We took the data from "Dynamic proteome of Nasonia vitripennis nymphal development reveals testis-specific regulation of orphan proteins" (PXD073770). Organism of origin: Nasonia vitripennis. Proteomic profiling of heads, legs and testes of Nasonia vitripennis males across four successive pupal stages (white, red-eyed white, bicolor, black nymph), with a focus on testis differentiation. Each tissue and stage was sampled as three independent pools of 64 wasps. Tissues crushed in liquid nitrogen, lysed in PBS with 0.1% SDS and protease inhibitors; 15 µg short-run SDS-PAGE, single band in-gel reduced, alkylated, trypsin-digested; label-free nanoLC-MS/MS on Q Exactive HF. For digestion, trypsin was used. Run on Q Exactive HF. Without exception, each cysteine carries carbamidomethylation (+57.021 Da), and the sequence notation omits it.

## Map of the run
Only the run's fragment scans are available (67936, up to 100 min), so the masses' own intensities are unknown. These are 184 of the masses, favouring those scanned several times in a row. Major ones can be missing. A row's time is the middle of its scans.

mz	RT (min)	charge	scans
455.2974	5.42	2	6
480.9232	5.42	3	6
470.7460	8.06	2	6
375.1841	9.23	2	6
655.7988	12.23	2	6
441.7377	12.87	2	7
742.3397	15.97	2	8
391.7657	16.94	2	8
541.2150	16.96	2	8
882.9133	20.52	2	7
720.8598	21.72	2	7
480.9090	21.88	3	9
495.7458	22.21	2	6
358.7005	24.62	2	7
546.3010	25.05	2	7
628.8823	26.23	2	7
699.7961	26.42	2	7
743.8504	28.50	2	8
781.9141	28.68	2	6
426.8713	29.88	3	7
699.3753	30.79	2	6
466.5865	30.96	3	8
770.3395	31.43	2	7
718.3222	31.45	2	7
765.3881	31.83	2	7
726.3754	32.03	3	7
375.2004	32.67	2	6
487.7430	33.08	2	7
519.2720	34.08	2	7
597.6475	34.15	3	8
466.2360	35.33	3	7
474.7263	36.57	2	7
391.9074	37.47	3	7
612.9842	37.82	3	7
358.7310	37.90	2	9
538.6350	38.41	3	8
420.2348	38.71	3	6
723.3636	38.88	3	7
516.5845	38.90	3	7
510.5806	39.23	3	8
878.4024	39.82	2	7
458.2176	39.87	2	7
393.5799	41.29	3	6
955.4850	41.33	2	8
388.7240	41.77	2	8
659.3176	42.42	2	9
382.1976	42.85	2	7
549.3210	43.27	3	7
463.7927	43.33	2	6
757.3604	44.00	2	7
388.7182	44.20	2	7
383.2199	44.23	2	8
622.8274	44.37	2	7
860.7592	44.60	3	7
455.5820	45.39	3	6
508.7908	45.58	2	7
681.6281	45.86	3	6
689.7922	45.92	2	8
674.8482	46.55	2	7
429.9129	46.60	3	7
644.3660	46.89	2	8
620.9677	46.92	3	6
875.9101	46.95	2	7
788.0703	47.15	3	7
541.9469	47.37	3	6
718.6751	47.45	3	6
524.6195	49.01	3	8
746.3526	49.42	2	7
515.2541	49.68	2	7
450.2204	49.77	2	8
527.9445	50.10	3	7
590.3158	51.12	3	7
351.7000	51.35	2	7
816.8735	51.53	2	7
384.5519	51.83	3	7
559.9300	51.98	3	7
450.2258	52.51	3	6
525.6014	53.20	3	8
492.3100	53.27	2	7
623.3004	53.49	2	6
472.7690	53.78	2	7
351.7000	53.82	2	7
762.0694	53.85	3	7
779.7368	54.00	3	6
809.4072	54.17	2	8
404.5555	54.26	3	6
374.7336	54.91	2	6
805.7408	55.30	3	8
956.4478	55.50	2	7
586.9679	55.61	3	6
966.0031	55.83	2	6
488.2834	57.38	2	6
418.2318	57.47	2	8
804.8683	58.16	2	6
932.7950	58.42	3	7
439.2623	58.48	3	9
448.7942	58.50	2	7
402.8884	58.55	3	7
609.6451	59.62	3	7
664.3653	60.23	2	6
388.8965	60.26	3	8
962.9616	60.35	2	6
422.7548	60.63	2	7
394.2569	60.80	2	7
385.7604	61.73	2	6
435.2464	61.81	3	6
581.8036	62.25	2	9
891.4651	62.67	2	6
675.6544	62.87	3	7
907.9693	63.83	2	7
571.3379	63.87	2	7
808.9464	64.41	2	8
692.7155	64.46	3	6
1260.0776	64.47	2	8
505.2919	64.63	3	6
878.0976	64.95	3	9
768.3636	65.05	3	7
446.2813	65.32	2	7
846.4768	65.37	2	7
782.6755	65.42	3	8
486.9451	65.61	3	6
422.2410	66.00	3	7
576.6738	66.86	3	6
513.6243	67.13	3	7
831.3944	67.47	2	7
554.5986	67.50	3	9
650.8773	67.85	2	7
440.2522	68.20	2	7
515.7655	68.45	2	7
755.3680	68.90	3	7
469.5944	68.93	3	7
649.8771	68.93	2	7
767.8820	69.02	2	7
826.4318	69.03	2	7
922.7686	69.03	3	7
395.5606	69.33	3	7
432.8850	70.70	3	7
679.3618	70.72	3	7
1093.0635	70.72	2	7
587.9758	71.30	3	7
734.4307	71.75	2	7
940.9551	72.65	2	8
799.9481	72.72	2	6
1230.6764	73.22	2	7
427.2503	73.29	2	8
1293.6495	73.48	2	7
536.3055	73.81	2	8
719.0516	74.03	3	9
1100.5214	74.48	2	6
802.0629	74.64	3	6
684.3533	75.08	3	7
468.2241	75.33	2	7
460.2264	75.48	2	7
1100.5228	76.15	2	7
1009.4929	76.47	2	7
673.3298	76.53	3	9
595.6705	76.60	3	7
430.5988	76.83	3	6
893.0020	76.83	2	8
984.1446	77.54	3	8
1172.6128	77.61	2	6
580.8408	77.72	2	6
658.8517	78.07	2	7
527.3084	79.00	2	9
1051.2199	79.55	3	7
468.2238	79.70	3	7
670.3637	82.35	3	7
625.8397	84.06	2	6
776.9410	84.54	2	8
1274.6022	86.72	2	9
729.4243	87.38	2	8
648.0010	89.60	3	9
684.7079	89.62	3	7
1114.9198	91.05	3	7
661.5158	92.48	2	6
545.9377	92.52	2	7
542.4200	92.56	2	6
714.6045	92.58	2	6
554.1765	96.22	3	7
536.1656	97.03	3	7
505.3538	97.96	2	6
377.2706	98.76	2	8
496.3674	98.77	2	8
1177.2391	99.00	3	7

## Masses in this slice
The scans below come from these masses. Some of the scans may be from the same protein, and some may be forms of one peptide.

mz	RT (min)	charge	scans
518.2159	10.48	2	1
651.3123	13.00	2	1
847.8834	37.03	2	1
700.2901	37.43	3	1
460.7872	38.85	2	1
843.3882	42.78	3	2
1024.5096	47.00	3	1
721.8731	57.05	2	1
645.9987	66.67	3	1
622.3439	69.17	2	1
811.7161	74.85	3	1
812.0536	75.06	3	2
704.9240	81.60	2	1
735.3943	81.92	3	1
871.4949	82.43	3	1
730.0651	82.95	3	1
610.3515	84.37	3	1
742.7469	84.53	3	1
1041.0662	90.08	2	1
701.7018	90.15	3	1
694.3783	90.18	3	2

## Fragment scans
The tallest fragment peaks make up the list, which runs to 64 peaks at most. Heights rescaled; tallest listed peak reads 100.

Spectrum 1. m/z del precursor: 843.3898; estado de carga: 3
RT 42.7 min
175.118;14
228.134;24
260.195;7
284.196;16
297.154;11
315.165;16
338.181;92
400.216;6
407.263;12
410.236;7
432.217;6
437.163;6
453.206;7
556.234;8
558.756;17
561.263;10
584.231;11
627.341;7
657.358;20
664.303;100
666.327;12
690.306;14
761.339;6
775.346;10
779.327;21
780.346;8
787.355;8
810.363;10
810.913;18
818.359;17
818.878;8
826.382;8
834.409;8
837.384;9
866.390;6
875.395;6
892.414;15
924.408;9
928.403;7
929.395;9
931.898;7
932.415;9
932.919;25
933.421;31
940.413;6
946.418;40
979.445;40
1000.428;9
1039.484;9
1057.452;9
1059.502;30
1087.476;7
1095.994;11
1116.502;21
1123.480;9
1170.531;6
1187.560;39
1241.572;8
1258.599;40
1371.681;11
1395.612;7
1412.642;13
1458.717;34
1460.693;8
Marked peaks:
y1 +R: 175.118
y2 +Y: 338.181
y3 +D: 453.206
y5 +PN: 664.303
y6 +D: 779.327
y7 +I: 892.414
y8 +S: 979.445
y9 +H: 1116.502
y9++: 558.756
y10 +A: 1187.560
y16++: 931.898
y17++ +H: 1000.428
y18++ +N: 1057.452
b3 +VAI: 284.196
b6 +MNH: 666.327
b8 +NC: 940.413
b9 +V: 1039.484
b13: 1412.642
b14++ +H: 775.346
b15++ +S: 818.878
b16++ +I: 875.395
b17++ +D: 932.919
b20++ +PND: 1095.994
y10-NH3: 1170.531
b13-NH3: 1395.612
b15-NH3++: 810.363
b16-H2O++: 866.390
b17-NH3++: 924.408
b20-NH3++: 1087.476
prec-H2O+++: 837.384
b17++ 13C: 933.421
Interpretation: VAIMNHNCVSNTAHSIDPNDYR (prob. 90%)
From: SET domain-containing protein (A0A7M7Q026)
Likely co-fragmented peptide: VQSLAQIQQEEQER [z=2] - b2 228.134, b3 315.165, y3 432.217, y4 561.263, b6 627.341, y5 690.306, y6 818.359, y7 946.418, y8 1059.502, y10 1258.599, y11 1371.681, y12 1458.717

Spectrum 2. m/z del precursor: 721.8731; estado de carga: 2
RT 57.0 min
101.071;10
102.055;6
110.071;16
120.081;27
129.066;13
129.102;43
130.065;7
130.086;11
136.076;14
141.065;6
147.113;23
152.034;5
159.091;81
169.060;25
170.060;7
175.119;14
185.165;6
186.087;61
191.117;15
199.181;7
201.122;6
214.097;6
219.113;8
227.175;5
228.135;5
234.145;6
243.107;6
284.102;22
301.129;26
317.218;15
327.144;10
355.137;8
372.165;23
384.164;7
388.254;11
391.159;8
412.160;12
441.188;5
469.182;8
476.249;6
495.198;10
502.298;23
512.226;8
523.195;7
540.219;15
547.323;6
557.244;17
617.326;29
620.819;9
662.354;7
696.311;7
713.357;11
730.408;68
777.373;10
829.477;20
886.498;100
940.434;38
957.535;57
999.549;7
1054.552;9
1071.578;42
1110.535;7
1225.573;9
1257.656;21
Marked peaks:
y1 +K: 147.113
y3 +GL: 317.218
y4 +A: 388.254
y5 +N: 502.298
y6 +D: 617.326
y7 +I: 730.408
y8 +V: 829.477
y9 +G: 886.498
y10 +A: 957.535
y11 +N: 1071.578
y12 +W: 1257.656
b2 +GQ: 186.087
b3 +W: 372.165
b5 +NA: 557.244
y1-H2O: 129.102
y1-NH3: 130.086
y11-NH3: 1054.552
y12-NH3++: 620.819
b2-NH3: 169.060
b3-NH3: 355.137
b4-NH3: 469.182
b5-NH3: 540.219
b7-NH3: 696.311
prec-NH3++: 713.357
int. AG: 129.066
int. AGV: 228.135
int. NAG: 243.107
int. WN: 301.129
Q immonium: 101.071
W immonium: 159.091
Interpretation: GQWNAGVIDNAGLK (prob. 99%)
From: SET domain-containing protein (A0A7M7Q026)

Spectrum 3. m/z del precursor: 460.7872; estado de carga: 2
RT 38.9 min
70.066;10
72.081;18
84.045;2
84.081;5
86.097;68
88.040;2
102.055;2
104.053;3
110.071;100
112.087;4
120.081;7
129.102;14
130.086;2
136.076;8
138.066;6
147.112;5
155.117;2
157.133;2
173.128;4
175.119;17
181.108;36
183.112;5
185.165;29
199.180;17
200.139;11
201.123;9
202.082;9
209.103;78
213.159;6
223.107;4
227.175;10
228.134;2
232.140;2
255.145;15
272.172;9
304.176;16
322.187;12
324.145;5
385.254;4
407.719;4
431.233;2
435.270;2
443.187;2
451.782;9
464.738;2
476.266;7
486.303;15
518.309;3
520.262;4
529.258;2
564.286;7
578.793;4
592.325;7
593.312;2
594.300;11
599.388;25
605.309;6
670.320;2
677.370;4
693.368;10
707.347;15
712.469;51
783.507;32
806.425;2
Marked peaks:
y1 +R: 175.119
y2 +P: 272.172
y3 +I: 385.254
y4 +T: 486.303
y5 +L: 599.388
y6 +L: 712.469
y7 +A: 783.507
b2 +HA: 209.103
b3 +L: 322.187
b4 +L: 435.270
y2-NH3: 255.145
b3-H2O: 304.176
b5-H2O: 518.309
a2: 181.108
prec-H2O++: 451.782
int. LL-CO: 199.180
int. LL: 227.175
P immonium: 70.066
L/I immonium: 86.097
H immonium: 110.071
R-NH3 immonium: 112.087
Interpretation: HALLTIPR (prob. 99%)
From: SET domain-containing protein (A0A7M7Q026)

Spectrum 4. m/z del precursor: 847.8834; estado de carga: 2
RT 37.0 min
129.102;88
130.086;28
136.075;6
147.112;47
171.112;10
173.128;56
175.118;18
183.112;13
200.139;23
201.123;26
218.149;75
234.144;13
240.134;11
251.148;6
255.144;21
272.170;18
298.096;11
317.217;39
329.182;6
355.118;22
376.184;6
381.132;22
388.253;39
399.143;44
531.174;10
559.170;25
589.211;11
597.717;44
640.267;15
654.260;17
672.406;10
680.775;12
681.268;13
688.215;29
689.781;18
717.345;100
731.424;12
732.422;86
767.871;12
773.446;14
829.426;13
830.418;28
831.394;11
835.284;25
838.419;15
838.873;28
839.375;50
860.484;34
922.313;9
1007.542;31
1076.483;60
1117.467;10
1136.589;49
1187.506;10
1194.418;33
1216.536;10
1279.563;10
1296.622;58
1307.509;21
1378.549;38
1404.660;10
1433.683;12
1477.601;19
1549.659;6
Marked peaks:
y1 +K: 147.112
y2 +A: 218.149
y3 +V: 317.217
y4 +A: 388.253
y7 +NGL: 672.406
y8 +T: 773.446
y9 +S: 860.484
y10 +F: 1007.542
y11 +E: 1136.589
y12 +C: 1296.622
y13 +H: 1433.683
y13++: 717.345
y14++ +T: 767.871
b3 +CTH: 399.143
b4 +C: 559.170
b5 +E: 688.215
b6 +F: 835.284
b7 +S: 922.313
b10 +TNG: 1194.418
b10++: 597.717
b11 +L: 1307.509
b11++: 654.260
b12 +A: 1378.549
b12++: 689.781
b13 +V: 1477.601
y1-H2O: 129.102
y1-NH3: 130.086
y2-H2O: 200.139
y2-NH3: 201.123
b3-H2O: 381.132
b10-NH3++: 589.211
b12-H2O++: 680.775
b12-NH3++: 681.268
a4: 531.174
prec-H2O++: 838.873
prec-NH3++: 839.375
int. GL: 171.112
int. HC: 298.096
Interpretation: CTHCEFSTNGLAVAK (prob. 99%)
From: SET domain-containing protein (A0A7M7Q026)

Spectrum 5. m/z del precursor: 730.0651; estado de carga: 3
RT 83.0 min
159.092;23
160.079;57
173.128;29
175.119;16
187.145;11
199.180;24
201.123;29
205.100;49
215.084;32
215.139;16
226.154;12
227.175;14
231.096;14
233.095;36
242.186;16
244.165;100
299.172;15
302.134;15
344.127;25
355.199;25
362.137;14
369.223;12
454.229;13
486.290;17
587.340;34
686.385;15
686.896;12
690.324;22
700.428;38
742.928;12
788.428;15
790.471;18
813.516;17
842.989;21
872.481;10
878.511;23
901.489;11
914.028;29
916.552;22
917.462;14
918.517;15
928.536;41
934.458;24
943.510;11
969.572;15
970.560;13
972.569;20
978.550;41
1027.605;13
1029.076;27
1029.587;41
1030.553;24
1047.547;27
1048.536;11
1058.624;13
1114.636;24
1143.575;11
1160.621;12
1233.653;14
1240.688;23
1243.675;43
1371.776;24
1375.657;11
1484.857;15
Marked peaks:
y2 +PK: 244.165
y4 +LE: 486.290
y5 +T: 587.340
y6 +L: 700.428
y7 +I: 813.516
y8 +D: 928.536
y9 +V: 1027.605
y10 +S: 1114.636
y11 +E: 1243.675
y12 +K: 1371.776
y12++: 686.385
y13 +L: 1484.857
y13++: 742.928
y15++ +TV: 842.989
y16++ +A: 878.511
y17++ +A: 914.028
y18++ +E: 978.550
y19++ +T: 1029.076
b2 +MT: 233.095
b3 +E: 362.137
y2-H2O: 226.154
y3-H2O: 355.199
b2-H2O: 215.084
b3-H2O: 344.127
b11-H2O: 1143.575
a2: 205.100
int. TV-CO: 173.128
int. LT-CO: 187.145
int. IL-CO: 199.180
int. TV: 201.123
int. LT: 215.139
int. IL: 227.175
int. TE: 231.096
int. LK: 242.186
int. TEA: 302.134
y19++ 13C: 1029.587
Interpretation: MTEAATVLKESVDILTLEPK (prob. 99%)
From: SET domain-containing protein (A0A7M7Q026)

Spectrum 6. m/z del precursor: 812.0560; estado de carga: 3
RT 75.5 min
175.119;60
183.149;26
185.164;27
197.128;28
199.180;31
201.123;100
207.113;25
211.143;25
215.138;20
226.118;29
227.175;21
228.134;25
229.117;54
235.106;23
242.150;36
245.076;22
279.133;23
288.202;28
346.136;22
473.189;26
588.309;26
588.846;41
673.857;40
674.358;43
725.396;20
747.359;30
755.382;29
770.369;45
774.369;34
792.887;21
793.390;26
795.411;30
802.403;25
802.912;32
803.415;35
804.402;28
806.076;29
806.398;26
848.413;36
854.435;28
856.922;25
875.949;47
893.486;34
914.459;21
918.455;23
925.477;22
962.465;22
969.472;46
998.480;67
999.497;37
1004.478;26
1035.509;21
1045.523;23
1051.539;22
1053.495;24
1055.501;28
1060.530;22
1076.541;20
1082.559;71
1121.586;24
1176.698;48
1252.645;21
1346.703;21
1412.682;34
Marked peaks:
y1 +R: 175.119
y2 +I: 288.202
y6: 755.382
y7 +V: 854.435
y8 +D: 969.472
y9 +L: 1082.559
y11 +GI: 1252.645
y12 +C: 1412.682
y14++ +TA: 792.887
y15++ +Q: 856.922
y18++ +EDI: 1035.509
b2 +FS: 235.106
y15-NH3++: 848.413
y17-NH3++: 962.465
b3-H2O: 346.136
a2: 207.113
y14++ 13C: 793.390
Interpretation: FSEEDIQTACGILDVNSHEIR with an M+1 precursor (prob. 99%)
From: SET domain-containing protein (A0A7M7Q026)

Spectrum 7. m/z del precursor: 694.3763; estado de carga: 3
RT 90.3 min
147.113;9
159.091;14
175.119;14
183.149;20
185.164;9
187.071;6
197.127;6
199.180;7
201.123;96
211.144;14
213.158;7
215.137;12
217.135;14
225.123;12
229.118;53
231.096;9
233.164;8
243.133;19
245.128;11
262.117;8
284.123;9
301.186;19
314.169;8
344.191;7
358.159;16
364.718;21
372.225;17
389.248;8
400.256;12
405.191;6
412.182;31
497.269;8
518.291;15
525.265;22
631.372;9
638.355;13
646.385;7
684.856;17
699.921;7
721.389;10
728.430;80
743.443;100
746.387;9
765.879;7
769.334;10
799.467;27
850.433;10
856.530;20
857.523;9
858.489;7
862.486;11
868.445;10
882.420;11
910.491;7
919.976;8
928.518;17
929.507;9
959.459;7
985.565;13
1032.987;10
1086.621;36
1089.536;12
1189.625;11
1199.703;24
Marked peaks:
y1 +K: 147.113
y3 +GP: 301.186
y4 +V: 400.256
y6 +FV: 646.385
y7 +P: 743.443
y7++: 372.225
y8 +L: 856.530
y9 +E: 985.565
y10 +T: 1086.621
y11 +L: 1199.703
y16++: 862.486
b2 +DL: 229.118
b3 +E: 358.159
b7: 769.334
b8 +I: 882.420
a2: 201.123
int. LP-CO: 183.149
int. GE: 187.071
int. LT-H2O: 197.127
int. LP: 211.144
int. LT: 215.137
int. PF-CO: 217.135
int. LE-H2O: 225.123
int. TE: 231.096
int. LE: 243.133
int. PF: 245.128
int. EPG: 284.123
int. PGEQ: 412.182
int. PGEQI: 525.265
Interpretation: DLEPGEQILTELPFVVGPK (prob. 99%)
From: SET domain-containing protein (A0A7M7Q026)

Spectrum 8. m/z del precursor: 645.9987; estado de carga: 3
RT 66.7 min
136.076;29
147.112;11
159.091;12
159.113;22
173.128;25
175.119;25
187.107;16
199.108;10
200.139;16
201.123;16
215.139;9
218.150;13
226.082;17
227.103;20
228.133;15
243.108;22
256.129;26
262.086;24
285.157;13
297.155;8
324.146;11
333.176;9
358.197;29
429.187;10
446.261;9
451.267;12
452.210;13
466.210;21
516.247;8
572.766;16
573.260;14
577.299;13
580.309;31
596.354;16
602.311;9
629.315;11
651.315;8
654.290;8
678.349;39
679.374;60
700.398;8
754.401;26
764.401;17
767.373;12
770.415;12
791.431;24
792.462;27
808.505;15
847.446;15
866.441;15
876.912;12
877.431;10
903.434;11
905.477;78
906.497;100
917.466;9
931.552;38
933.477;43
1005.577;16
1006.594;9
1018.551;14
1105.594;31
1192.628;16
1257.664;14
Marked peaks:
y1 +R: 175.119
y3 +YI: 451.267
y4 +E: 580.309
y5 +V: 679.374
y6 +I: 792.462
y7 +N: 906.497
y8 +V: 1005.577
y10 +DH: 1257.664
y12++ +HI: 754.401
y13++ +W: 847.446
b2 +NQ: 243.108
b3 +W: 429.187
b7++: 466.210
b9++ +VN: 572.766
b10++ +I: 629.315
b2-NH3: 226.082
Y immonium: 136.076
W immonium: 159.091
Interpretation: NQWHIDHVNIVEYIR (prob. 99%)
From: SET domain-containing protein (A0A7M7Q026)

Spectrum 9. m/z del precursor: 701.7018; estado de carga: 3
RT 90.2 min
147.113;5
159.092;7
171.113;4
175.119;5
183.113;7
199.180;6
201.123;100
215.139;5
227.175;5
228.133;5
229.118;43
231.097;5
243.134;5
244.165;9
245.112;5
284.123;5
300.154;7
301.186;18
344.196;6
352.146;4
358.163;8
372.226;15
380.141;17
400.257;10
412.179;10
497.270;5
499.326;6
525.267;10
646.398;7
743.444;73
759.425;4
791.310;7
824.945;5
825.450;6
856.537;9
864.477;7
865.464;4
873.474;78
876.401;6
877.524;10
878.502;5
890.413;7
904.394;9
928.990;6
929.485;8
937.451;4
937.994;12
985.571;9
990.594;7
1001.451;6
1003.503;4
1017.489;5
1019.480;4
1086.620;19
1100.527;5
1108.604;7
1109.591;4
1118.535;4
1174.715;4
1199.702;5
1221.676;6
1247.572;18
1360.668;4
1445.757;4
Compared with scan 7, this peptide measures about 21.98 Da heavier. The peaks in common include that scan's y4, y6, y7, y7++, y8, y9, y10 and y11. Shifted by that mass, divided by the ion's charge: that scan's b7 to 791.310, b8 to 904.394, y16++ to 873.474.
Marked peaks:
y1 +K: 147.113
y2 +P: 244.165
y3 +G: 301.186
y4 +V: 400.257
y5 +V: 499.326
y6 +F: 646.398
y7 +P: 743.444
y7++: 372.226
y8 +L: 856.537
y9 +E: 985.571
y10 +T: 1086.620
y11 +L: 1199.702
y15++: 824.945
y16++ +P: 873.474
y17++ +E: 937.994
b2 +DL: 229.118
b3 +E: 358.163
b7: 791.310
b8 +I: 904.394
b9 +L: 1017.489
b10 +T: 1118.535
b11 +E: 1247.572
b12 +L: 1360.668
y16-H2O++: 864.477
y17-H2O++: 928.990
y17-NH3++: 929.485
b10-H2O: 1100.527
a2: 201.123
a8: 876.401
int. IL-CO: 199.180
int. LT: 215.139
int. IL: 227.175
int. TE: 231.097
int. LE: 243.134
int. EPG: 284.123
int. PFV: 344.196
y15++ 13C: 825.450
Interpretation: DLEPGEQILTELPFVVGPK with a sodium ion in place of a proton (+21.982 Da) (unlocalised) (prob. 90%)
From: SET domain-containing protein (A0A7M7Q026)

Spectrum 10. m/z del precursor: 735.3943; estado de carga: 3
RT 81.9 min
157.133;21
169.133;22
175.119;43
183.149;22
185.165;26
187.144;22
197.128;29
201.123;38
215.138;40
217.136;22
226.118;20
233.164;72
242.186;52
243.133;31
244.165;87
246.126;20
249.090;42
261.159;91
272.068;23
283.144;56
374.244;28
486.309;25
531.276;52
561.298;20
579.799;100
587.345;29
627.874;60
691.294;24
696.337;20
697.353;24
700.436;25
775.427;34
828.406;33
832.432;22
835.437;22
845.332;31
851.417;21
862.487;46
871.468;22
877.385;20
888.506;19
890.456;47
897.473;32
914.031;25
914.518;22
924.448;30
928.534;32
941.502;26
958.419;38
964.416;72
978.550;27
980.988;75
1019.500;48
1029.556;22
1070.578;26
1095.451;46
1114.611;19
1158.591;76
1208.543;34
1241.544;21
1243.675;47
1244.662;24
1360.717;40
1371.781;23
Compared with scan 5, the neutral mass is about 15.99 Da heavier. Shared peaks include that scan's y2, y5, y6, y8, y11, y12, y17++ and y18++. Shifted by that mass: scan 5's b2 to 249.090.
Marked peaks:
y2 +PK: 244.165
y5 +TLE: 587.345
y6 +L: 700.436
y8 +DI: 928.534
y11 +ESV: 1243.675
y12 +K: 1371.781
y17++: 914.031
y18++ +E: 978.550
b2 +M(+15.99)T: 249.090
b13++: 696.337
b19++: 1029.556
Interpretation: M(+15.99)TEAATVLKESVDILTLEPK (prob. 99%)
From: SET domain-containing protein (A0A7M7Q026)
Likely co-fragmented peptide: LFLMSWCPDTAK [z=2] - b2 261.159, b3 374.244, y5 531.276, y7 877.385, y8 964.416, y10 1208.543

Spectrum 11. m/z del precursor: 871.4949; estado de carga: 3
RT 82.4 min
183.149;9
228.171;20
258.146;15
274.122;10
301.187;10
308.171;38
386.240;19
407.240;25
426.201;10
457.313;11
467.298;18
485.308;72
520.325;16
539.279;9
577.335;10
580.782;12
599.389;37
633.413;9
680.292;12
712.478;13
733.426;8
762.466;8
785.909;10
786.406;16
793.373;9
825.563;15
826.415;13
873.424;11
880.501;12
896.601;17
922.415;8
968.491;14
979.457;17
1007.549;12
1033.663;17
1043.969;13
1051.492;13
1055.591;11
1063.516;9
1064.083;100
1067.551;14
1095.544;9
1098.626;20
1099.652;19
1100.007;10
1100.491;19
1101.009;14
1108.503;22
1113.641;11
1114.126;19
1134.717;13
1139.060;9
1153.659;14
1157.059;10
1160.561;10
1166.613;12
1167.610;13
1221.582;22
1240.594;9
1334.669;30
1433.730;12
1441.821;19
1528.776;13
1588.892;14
Marked peaks:
y5: 599.389
y6 +L: 712.478
y7 +L: 825.563
y8 +A: 896.601
y9 +H: 1033.663
y10 +T: 1134.717
y13 +GSY: 1441.821
y14 +F: 1588.892
y20++: 1064.083
y21++ +V: 1113.641
b3 +SAV: 258.146
b4 +K: 386.240
b5 +V: 485.308
b21++: 1055.591
b5-H2O: 467.298
b23-H2O++: 1153.659
a5: 457.313
int. PAAGE: 426.201
Interpretation: SAVKVPAAGELFGSYTHALLPTLLR with an M+1 precursor (prob. 99%)
From: SET domain-containing protein (A0A7M7Q026)

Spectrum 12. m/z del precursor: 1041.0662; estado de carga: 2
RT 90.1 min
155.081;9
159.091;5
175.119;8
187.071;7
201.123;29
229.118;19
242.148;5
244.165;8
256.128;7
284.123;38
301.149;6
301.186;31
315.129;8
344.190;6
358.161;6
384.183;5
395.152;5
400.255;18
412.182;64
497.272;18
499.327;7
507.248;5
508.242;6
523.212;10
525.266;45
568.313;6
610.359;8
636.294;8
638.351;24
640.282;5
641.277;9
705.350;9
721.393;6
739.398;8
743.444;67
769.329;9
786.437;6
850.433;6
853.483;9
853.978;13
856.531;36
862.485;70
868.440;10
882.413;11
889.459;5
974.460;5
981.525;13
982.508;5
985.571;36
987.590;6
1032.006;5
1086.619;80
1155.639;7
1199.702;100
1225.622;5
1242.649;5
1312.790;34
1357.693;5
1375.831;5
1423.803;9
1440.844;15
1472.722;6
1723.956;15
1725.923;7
The same neutral mass as scan 7, at another charge and at about the same time. Recurring here: that scan's y3, y4, y7, y8, y9, y10, y11 and y16++.
Marked peaks:
y2 +PK: 244.165
y3 +G: 301.186
y4 +V: 400.255
y5 +V: 499.327
y7 +PF: 743.444
y8 +L: 856.531
y9 +E: 985.571
y10 +T: 1086.619
y11 +L: 1199.702
y12 +I: 1312.790
y13 +Q: 1440.844
y16 +PGE: 1723.956
y16++: 862.485
b2 +DL: 229.118
b3 +E: 358.161
b6 +PGE: 641.277
b7 +Q: 769.329
b8 +I: 882.413
y16-H2O++: 853.483
y16-NH3++: 853.978
a2: 201.123
int. PG: 155.081
int. GE: 187.071
int. QI: 242.148
int. EPG: 284.123
int. GEQ: 315.129
int. PGEQ: 412.182
int. PGEQI: 525.266
int. PGEQIL: 638.351
Interpretation: DLEPGEQILTELPFVVGPK (prob. 99%)
From: SET domain-containing protein (A0A7M7Q026)

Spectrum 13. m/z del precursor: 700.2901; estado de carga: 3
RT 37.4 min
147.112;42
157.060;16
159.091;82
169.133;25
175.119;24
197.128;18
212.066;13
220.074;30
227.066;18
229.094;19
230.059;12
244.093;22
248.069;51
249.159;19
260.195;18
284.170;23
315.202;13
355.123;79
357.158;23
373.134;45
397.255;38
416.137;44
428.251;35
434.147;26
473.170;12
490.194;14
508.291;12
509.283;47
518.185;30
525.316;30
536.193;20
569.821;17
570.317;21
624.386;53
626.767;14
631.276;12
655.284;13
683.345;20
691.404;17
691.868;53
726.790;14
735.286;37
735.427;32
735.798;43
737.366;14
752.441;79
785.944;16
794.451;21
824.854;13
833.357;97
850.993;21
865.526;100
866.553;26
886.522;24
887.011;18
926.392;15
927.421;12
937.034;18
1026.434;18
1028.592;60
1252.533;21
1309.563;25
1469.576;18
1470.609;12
Marked peaks:
y1 +K: 147.112
y2 +H: 284.170
y4 +PQ: 509.283
y6 +NN: 737.366
y8 +CE: 1026.434
y10 +PE: 1252.533
y10++: 626.767
y11 +G: 1309.563
y11++: 655.284
y12 +C: 1469.576
y12++: 735.286
y14++ +PV: 833.357
y15++ +W: 926.392
b2 +CS: 248.069
b3 +W: 434.147
y12-NH3++: 726.790
y14-NH3++: 824.854
b2-H2O: 230.059
b3-H2O: 416.137
a2: 220.074
int. PVC: 357.158
W immonium: 159.091
Interpretation: CSWPVCGPECENNPQHK (prob. 99%)
From: SET domain-containing protein (A0A7M7Q026)
Likely co-fragmented peptide: EDQYLQVQHLK [z=2] - y2 260.195, b3 373.134, y3 397.255, y4 525.316, b4 536.193, y6 752.441, y7 865.526, y8 1028.592

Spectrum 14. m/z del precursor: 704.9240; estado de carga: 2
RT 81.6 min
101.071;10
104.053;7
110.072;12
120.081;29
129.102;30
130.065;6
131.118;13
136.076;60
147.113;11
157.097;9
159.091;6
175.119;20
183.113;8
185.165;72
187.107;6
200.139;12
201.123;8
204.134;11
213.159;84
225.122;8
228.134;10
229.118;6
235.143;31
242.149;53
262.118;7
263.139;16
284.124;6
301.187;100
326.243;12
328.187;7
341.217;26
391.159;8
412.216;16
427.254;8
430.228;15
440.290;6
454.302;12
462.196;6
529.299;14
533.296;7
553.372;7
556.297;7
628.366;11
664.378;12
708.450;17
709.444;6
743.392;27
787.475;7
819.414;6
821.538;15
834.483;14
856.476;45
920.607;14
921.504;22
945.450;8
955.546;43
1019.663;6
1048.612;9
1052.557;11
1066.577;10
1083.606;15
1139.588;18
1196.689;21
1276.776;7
Marked peaks:
y1 +K: 147.113
y2 +G: 204.134
y3 +P: 301.187
y4 +E: 430.228
y5 +V: 529.299
y6 +V: 628.366
y7 +D: 743.392
y8 +L: 856.476
y9 +V: 955.546
y10 +Q: 1083.606
y11 +L: 1196.689
b2 +LV: 213.159
b3 +L: 326.243
b4 +Q: 454.302
b5 +V: 553.372
y1-H2O: 129.102
y2-NH3: 187.107
y4-H2O: 412.216
y10-NH3: 1066.577
y10-H2O++: 533.296
a2: 185.165
int. QV-CO: 200.139
int. LD-CO: 201.123
int. QV: 228.134
int. LD: 229.118
int. LQ: 242.149
int. EPG: 284.124
int. VLD: 328.187
int. VLQ: 341.217
int. VLDV: 427.254
int. VLQV: 440.290
Q immonium: 101.071
Interpretation: LVLQVLDVVEPGK (prob. 99%)
From: SET domain-containing protein (A0A7M7Q026)
Likely co-fragmented peptide: VYSTTQGVEQVVLGLHIIR [z=3] - y1 175.119, b2 263.139, y6 708.450, y7 821.538, y8 920.607, y11 1276.776

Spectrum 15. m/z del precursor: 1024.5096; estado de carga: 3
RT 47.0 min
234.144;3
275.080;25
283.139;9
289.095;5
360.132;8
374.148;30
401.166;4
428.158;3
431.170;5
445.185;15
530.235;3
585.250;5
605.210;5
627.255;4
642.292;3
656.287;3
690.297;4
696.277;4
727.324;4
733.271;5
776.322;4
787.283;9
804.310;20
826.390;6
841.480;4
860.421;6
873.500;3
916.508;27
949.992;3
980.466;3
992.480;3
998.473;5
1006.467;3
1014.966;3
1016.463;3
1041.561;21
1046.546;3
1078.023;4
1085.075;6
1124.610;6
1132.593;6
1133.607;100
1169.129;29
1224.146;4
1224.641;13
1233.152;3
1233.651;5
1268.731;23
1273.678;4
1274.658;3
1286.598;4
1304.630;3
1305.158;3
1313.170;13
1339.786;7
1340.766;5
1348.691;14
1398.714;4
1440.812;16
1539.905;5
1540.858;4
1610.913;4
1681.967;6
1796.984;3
Marked peaks: nothing assigned
Interpretation: unknown

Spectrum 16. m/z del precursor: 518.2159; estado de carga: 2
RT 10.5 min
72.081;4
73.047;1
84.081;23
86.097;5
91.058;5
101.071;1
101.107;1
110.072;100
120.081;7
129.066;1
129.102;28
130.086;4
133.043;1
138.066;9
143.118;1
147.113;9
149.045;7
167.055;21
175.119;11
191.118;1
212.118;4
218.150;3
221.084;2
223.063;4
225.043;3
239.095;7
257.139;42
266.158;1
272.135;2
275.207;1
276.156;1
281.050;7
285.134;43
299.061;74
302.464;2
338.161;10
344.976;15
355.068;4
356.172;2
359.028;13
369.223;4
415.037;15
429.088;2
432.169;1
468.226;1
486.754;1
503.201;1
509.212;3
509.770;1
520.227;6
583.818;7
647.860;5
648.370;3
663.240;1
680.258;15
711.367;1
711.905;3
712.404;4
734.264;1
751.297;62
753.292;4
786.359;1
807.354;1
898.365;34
Marked peaks:
y1 +R: 175.119
y4 +ACN: 520.227
y5 +C: 680.258
y6 +A: 751.297
y7 +F: 898.365
b2 +HF: 285.134
b3 +A: 356.172
y2-NH3: 272.135
y3-NH3: 432.169
y4-NH3: 503.201
y5-NH3: 663.240
y6-NH3: 734.264
b3-H2O: 338.161
a2: 257.139
prec-H2O++: 509.212
H immonium: 110.072
F immonium: 120.081
C(cam) immonium: 133.043
Interpretation: HFACACNR (prob. 99%)
From: SET domain-containing protein (A0A7M7Q026)

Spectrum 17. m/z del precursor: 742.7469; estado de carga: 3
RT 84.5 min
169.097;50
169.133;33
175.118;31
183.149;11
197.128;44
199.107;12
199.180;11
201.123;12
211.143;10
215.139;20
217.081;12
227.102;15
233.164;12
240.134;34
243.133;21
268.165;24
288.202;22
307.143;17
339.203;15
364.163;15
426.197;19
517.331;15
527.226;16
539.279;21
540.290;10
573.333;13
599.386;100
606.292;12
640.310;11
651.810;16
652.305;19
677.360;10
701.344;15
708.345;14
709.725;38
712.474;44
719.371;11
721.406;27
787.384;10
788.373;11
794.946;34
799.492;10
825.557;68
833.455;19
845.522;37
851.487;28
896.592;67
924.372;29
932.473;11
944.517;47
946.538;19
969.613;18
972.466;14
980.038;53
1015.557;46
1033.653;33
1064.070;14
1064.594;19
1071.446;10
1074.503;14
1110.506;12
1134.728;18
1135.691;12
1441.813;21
Marked peaks:
y1 +R: 175.118
y2 +L: 288.202
y5 +PTL: 599.386
y6 +L: 712.474
y7 +L: 825.557
y8 +A: 896.592
y9 +H: 1033.653
y9++: 517.331
y13: 1441.813
y13++: 721.406
y14++ +F: 794.946
y15++ +L: 851.487
y17++ +GE: 944.517
y18++ +A: 980.038
y19++ +A: 1015.557
y20+++ +P: 709.725
b2 +VP: 197.128
b3 +A: 268.165
b4 +A: 339.203
b14++: 701.344
a2: 169.133
int. PA: 169.097
int. LP-CO: 183.149
int. PT: 199.107
int. LP: 211.143
int. TL: 215.139
int. PAA: 240.134
int. EL: 243.133
int. PAAGE: 426.197
int. PAAGEL: 539.279
Interpretation: VPAAGELFGSYTHALLPTLLR (prob. 99%)
From: SET domain-containing protein (A0A7M7Q026)

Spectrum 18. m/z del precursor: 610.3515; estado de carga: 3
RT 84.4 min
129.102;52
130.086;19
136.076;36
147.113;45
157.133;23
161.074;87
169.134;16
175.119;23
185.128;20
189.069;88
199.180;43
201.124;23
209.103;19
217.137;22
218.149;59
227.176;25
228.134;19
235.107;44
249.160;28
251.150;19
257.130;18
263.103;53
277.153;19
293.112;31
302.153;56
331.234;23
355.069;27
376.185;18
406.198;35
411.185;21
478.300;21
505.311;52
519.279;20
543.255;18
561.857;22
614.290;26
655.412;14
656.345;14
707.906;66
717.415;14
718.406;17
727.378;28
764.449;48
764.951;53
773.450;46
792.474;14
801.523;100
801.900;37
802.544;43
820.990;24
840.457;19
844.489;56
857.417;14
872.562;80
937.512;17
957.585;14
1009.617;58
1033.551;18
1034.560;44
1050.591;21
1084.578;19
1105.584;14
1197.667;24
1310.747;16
Marked peaks:
y1 +K: 147.113
y2 +A: 218.149
y3 +I: 331.234
y4 +F: 478.300
y7 +PLL: 801.523
y8 +A: 872.562
y9 +H: 1009.617
y9++: 505.311
y10++ +L: 561.857
y12++ +YE: 707.906
y13++ +L: 764.449
y14++ +I: 820.990
b2 +GM: 189.069
b3 +I: 302.153
y1-H2O: 129.102
y1-NH3: 130.086
y2-NH3: 201.124
a2: 161.074
int. IA-CO: 157.133
int. IA: 185.128
int. IL-CO: 199.180
int. HA: 209.103
int. IL: 227.176
int. LY-CO: 249.160
int. LH: 251.150
int. LY: 277.153
int. YE: 293.112
int. LYE: 406.198
int. ILYE: 519.279
int. YELH: 543.255
int. PLLFIA: 655.412
Y immonium: 136.076
y13++ 13C: 764.951
Interpretation: GMILYELHAPLLFIAK (prob. 99%)
From: SET domain-containing protein (A0A7M7Q026)

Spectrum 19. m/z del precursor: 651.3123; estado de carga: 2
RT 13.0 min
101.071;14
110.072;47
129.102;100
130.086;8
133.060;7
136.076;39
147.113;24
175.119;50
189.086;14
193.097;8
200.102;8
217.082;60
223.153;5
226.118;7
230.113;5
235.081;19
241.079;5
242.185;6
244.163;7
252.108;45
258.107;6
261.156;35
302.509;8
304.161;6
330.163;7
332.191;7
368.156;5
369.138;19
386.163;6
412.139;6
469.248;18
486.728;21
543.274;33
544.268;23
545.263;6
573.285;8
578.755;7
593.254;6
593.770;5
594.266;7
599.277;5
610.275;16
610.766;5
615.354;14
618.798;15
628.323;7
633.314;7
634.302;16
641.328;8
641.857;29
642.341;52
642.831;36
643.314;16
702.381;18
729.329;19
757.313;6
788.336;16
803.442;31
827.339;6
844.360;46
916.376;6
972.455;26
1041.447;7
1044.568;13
Marked peaks:
y1 +K: 147.113
y2 +N: 261.156
y4 +AH: 469.248
y6 +ME: 729.329
y7 +D: 844.360
y8 +K: 972.455
y8++: 486.728
y9++ +I: 543.274
b2 +SE: 217.082
b3 +I: 330.163
b5 +KD: 573.285
b9: 1041.447
y1-H2O: 129.102
y1-NH3: 130.086
y7-NH3: 827.339
y10-NH3++: 599.277
a2: 189.086
H immonium: 110.072
Interpretation: SEIKDMEAHNK (prob. 99%)
From: SET domain-containing protein (A0A7M7Q026)
Likely co-fragmented peptide: NHCVVM(+15.99)PDANK [z=2] - b2 252.108, y3 332.191, b3 412.139, y5 544.268, b5 610.275, b6 757.313

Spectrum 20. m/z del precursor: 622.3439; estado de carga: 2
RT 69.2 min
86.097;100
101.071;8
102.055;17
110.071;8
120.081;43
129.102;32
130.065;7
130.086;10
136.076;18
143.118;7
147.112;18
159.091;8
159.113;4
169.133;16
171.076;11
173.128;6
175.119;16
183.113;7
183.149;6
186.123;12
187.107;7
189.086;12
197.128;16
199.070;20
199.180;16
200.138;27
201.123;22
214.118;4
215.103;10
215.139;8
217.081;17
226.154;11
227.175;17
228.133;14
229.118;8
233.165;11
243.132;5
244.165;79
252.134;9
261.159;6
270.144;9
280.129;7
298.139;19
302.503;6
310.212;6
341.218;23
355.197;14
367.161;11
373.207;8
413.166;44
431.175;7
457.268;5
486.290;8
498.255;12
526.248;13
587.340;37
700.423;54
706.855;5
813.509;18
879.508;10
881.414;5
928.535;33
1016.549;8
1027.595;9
Relative to scan 5, this peptide measures about 944.50 Da lighter. Recurring here: scan 5's y2, y4, y5, y6, y7, y8 and y9.
Marked peaks:
y1 +K: 147.112
y2 +P: 244.165
y3 +E: 373.207
y4 +L: 486.290
y5 +T: 587.340
y6 +L: 700.423
y7 +I: 813.509
y8 +D: 928.535
y9 +V: 1027.595
b2 +ES: 217.081
b4 +VD: 431.175
y1-H2O: 129.102
y1-NH3: 130.086
y2-H2O: 226.154
y3-H2O: 355.197
b2-H2O: 199.070
b3-H2O: 298.139
b4-H2O: 413.166
b5-H2O: 526.248
a1: 102.055
a2: 189.086
int. SV-CO: 159.113
int. SV: 187.107
int. LT-H2O: 197.128
int. IL-CO: 199.180
int. DI-CO: 201.123
int. VD: 215.103
int. LT: 215.139
int. IL: 227.175
int. DI: 229.118
int. LE: 243.132
int. LTLE: 457.268
L/I immonium: 86.097
Interpretation: ESVDILTLEPK (prob. 99%)
From: SET domain-containing protein (A0A7M7Q026)

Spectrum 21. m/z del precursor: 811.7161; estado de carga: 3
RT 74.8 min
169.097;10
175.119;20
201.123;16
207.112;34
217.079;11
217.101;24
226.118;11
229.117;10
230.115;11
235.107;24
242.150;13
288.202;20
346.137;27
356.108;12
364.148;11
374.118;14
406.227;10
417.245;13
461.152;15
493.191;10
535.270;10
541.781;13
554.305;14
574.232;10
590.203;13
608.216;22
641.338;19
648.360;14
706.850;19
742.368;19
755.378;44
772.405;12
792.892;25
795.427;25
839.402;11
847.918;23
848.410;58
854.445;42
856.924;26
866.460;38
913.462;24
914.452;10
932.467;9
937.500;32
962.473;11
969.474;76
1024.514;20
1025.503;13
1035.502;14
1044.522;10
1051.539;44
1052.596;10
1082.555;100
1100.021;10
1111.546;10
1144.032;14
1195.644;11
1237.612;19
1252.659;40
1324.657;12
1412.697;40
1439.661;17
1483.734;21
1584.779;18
Marked peaks:
y1 +R: 175.119
y2 +I: 288.202
y3 +E: 417.245
y4 +H: 554.305
y5 +S: 641.338
y6 +N: 755.378
y7 +V: 854.445
y8 +D: 969.474
y9 +L: 1082.555
y9++: 541.781
y10 +I: 1195.644
y11 +G: 1252.659
y12 +C: 1412.697
y12++: 706.850
y13 +A: 1483.734
y13++: 742.368
y14 +T: 1584.779
y14++: 792.892
y15++ +Q: 856.924
y16++ +I: 913.462
y18++ +ED: 1035.502
y19++ +E: 1100.021
b2 +FS: 235.107
b3 +E: 364.148
b4 +E: 493.191
b5 +D: 608.216
y15-H2O++: 847.918
y15-NH3++: 848.410
y17-NH3++: 962.473
b3-H2O: 346.137
b5-H2O: 590.203
a2: 207.112
int. DI-CO: 201.123
int. DI: 229.117
int. QT: 230.115
int. IQ: 242.150
int. EED-H2O: 356.108
int. EED: 374.118
int. SEED: 461.152
Interpretation: FSEEDIQTACGILDVNSHEIR (prob. 99%)
From: SET domain-containing protein (A0A7M7Q026)

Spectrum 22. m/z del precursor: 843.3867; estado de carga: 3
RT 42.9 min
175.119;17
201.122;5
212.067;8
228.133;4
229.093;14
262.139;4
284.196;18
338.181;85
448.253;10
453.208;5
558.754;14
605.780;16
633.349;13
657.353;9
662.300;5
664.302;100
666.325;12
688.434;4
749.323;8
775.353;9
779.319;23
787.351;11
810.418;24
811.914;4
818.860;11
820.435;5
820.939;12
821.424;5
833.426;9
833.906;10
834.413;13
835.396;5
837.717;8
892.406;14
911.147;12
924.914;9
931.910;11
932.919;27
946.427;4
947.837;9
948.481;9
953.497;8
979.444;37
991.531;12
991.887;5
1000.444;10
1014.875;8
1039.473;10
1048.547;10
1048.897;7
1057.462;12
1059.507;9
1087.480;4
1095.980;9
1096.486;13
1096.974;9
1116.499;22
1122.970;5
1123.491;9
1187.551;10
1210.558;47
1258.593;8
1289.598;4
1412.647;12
Same precursor as scan 1 and at about the same time. Recurring here: scan 1's y7, y8, y9, y9++, y10, y16++, y17++ and y18++.
Marked peaks:
y1 +R: 175.119
y2 +Y: 338.181
y3 +D: 453.208
y5 +PN: 664.302
y6 +D: 779.319
y7 +I: 892.406
y8 +S: 979.444
y9 +H: 1116.499
y9++: 558.754
y10 +A: 1187.551
y16++: 931.910
y17++ +H: 1000.444
y18++ +N: 1057.462
y19++ +M: 1122.970
b3 +VAI: 284.196
b9: 1039.473
b13: 1412.647
b14++ +H: 775.353
b15++ +S: 818.860
b17++ +ID: 932.919
b20++ +PND: 1095.980
b12-H2O++: 662.300
b20-NH3++: 1087.480
prec-NH3+++: 837.717
int. SI: 201.122
b20++ 13C: 1096.486
Interpretation: VAIMNHNCVSNTAHSIDPNDYR (prob. 99%)
From: SET domain-containing protein (A0A7M7Q026)

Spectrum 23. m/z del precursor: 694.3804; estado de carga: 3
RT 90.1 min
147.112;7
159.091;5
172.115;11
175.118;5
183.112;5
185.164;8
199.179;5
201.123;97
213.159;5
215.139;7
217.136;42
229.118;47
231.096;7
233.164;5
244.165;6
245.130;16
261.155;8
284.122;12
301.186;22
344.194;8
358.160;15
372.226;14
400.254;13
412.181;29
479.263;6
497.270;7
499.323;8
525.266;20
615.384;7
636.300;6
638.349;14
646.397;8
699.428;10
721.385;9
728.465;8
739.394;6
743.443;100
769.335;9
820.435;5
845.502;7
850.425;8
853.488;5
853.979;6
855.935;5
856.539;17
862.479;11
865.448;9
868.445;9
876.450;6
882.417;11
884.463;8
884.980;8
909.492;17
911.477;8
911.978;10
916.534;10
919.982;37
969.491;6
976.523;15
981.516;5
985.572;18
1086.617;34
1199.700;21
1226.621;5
Same neutral mass as scan 12, at another charge and at about the same time. The peaks in common include that scan's y3, y4, y5, y7, y9, y10, y11 and y16++.
Marked peaks:
y1 +K: 147.112
y2 +P: 244.165
y3 +G: 301.186
y4 +V: 400.254
y5 +V: 499.323
y6 +F: 646.397
y7 +P: 743.443
y7++: 372.226
y9 +EL: 985.572
y10 +T: 1086.617
y11 +L: 1199.700
y16++: 862.479
b2 +DL: 229.118
b3 +E: 358.160
b7: 769.335
b8 +I: 882.417
a2: 201.123
int. LT: 215.139
int. TE: 231.096
int. EPG: 284.122
int. PFV: 344.194
int. PGEQ: 412.181
int. PGEQI: 525.266
int. PGEQIL: 638.349
Interpretation: DLEPGEQILTELPFVVGPK (prob. 99%)
From: SET domain-containing protein (A0A7M7Q026)

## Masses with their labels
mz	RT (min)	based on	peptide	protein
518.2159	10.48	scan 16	HFACACNR	SET domain-containing protein (A0A7M7Q026)
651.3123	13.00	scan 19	SEIKDMEAHNK	SET domain-containing protein (A0A7M7Q026)
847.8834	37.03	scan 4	CTHCEFSTNGLAVAK	SET domain-containing protein (A0A7M7Q026)
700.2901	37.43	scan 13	CSWPVCGPECENNPQHK	SET domain-containing protein (A0A7M7Q026)
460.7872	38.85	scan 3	HALLTIPR	SET domain-containing protein (A0A7M7Q026)
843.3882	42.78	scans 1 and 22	VAIMNHNCVSNTAHSIDPNDYR	SET domain-containing protein (A0A7M7Q026)
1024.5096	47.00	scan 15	unlabelled	-
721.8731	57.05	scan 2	GQWNAGVIDNAGLK	SET domain-containing protein (A0A7M7Q026)
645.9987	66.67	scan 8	NQWHIDHVNIVEYIR	SET domain-containing protein (A0A7M7Q026)
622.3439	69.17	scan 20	ESVDILTLEPK	SET domain-containing protein (A0A7M7Q026)
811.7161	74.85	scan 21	FSEEDIQTACGILDVNSHEIR	SET domain-containing protein (A0A7M7Q026)
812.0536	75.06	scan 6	FSEEDIQTACGILDVNSHEIR with an M+1 precursor	SET domain-containing protein (A0A7M7Q026)
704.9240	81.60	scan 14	LVLQVLDVVEPGK	SET domain-containing protein (A0A7M7Q026)
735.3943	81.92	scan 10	M(+15.99)TEAATVLKESVDILTLEPK	SET domain-containing protein (A0A7M7Q026)
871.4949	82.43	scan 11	SAVKVPAAGELFGSYTHALLPTLLR with an M+1 precursor	SET domain-containing protein (A0A7M7Q026)
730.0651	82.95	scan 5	MTEAATVLKESVDILTLEPK	SET domain-containing protein (A0A7M7Q026)
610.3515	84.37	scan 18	GMILYELHAPLLFIAK	SET domain-containing protein (A0A7M7Q026)
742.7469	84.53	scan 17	VPAAGELFGSYTHALLPTLLR	SET domain-containing protein (A0A7M7Q026)
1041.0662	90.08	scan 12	DLEPGEQILTELPFVVGPK	SET domain-containing protein (A0A7M7Q026)
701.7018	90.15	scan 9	DLEPGEQILTELPFVVGPK with a sodium ion in place of a proton (+21.982 Da) (unlocalised)	SET domain-containing protein (A0A7M7Q026)
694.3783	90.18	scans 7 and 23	DLEPGEQILTELPFVVGPK	SET domain-containing protein (A0A7M7Q026)

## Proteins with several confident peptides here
- Scans 1, 2, 3, 4, 5, 6, 7, 8, 9, 10, 11, 12, 13, 14, 16, 17, 18, 19, 20, 21, 22 and 23: 16 peptides of SET domain-containing protein (A0A7M7Q026). These scans cover residues 29-47, 75-91, 143-153, 159-173, 181-201, 215-236, 241-265, 274-281, 319-333, 375-382, 414-426, 431-460 and 463-482 of its 1066 residues.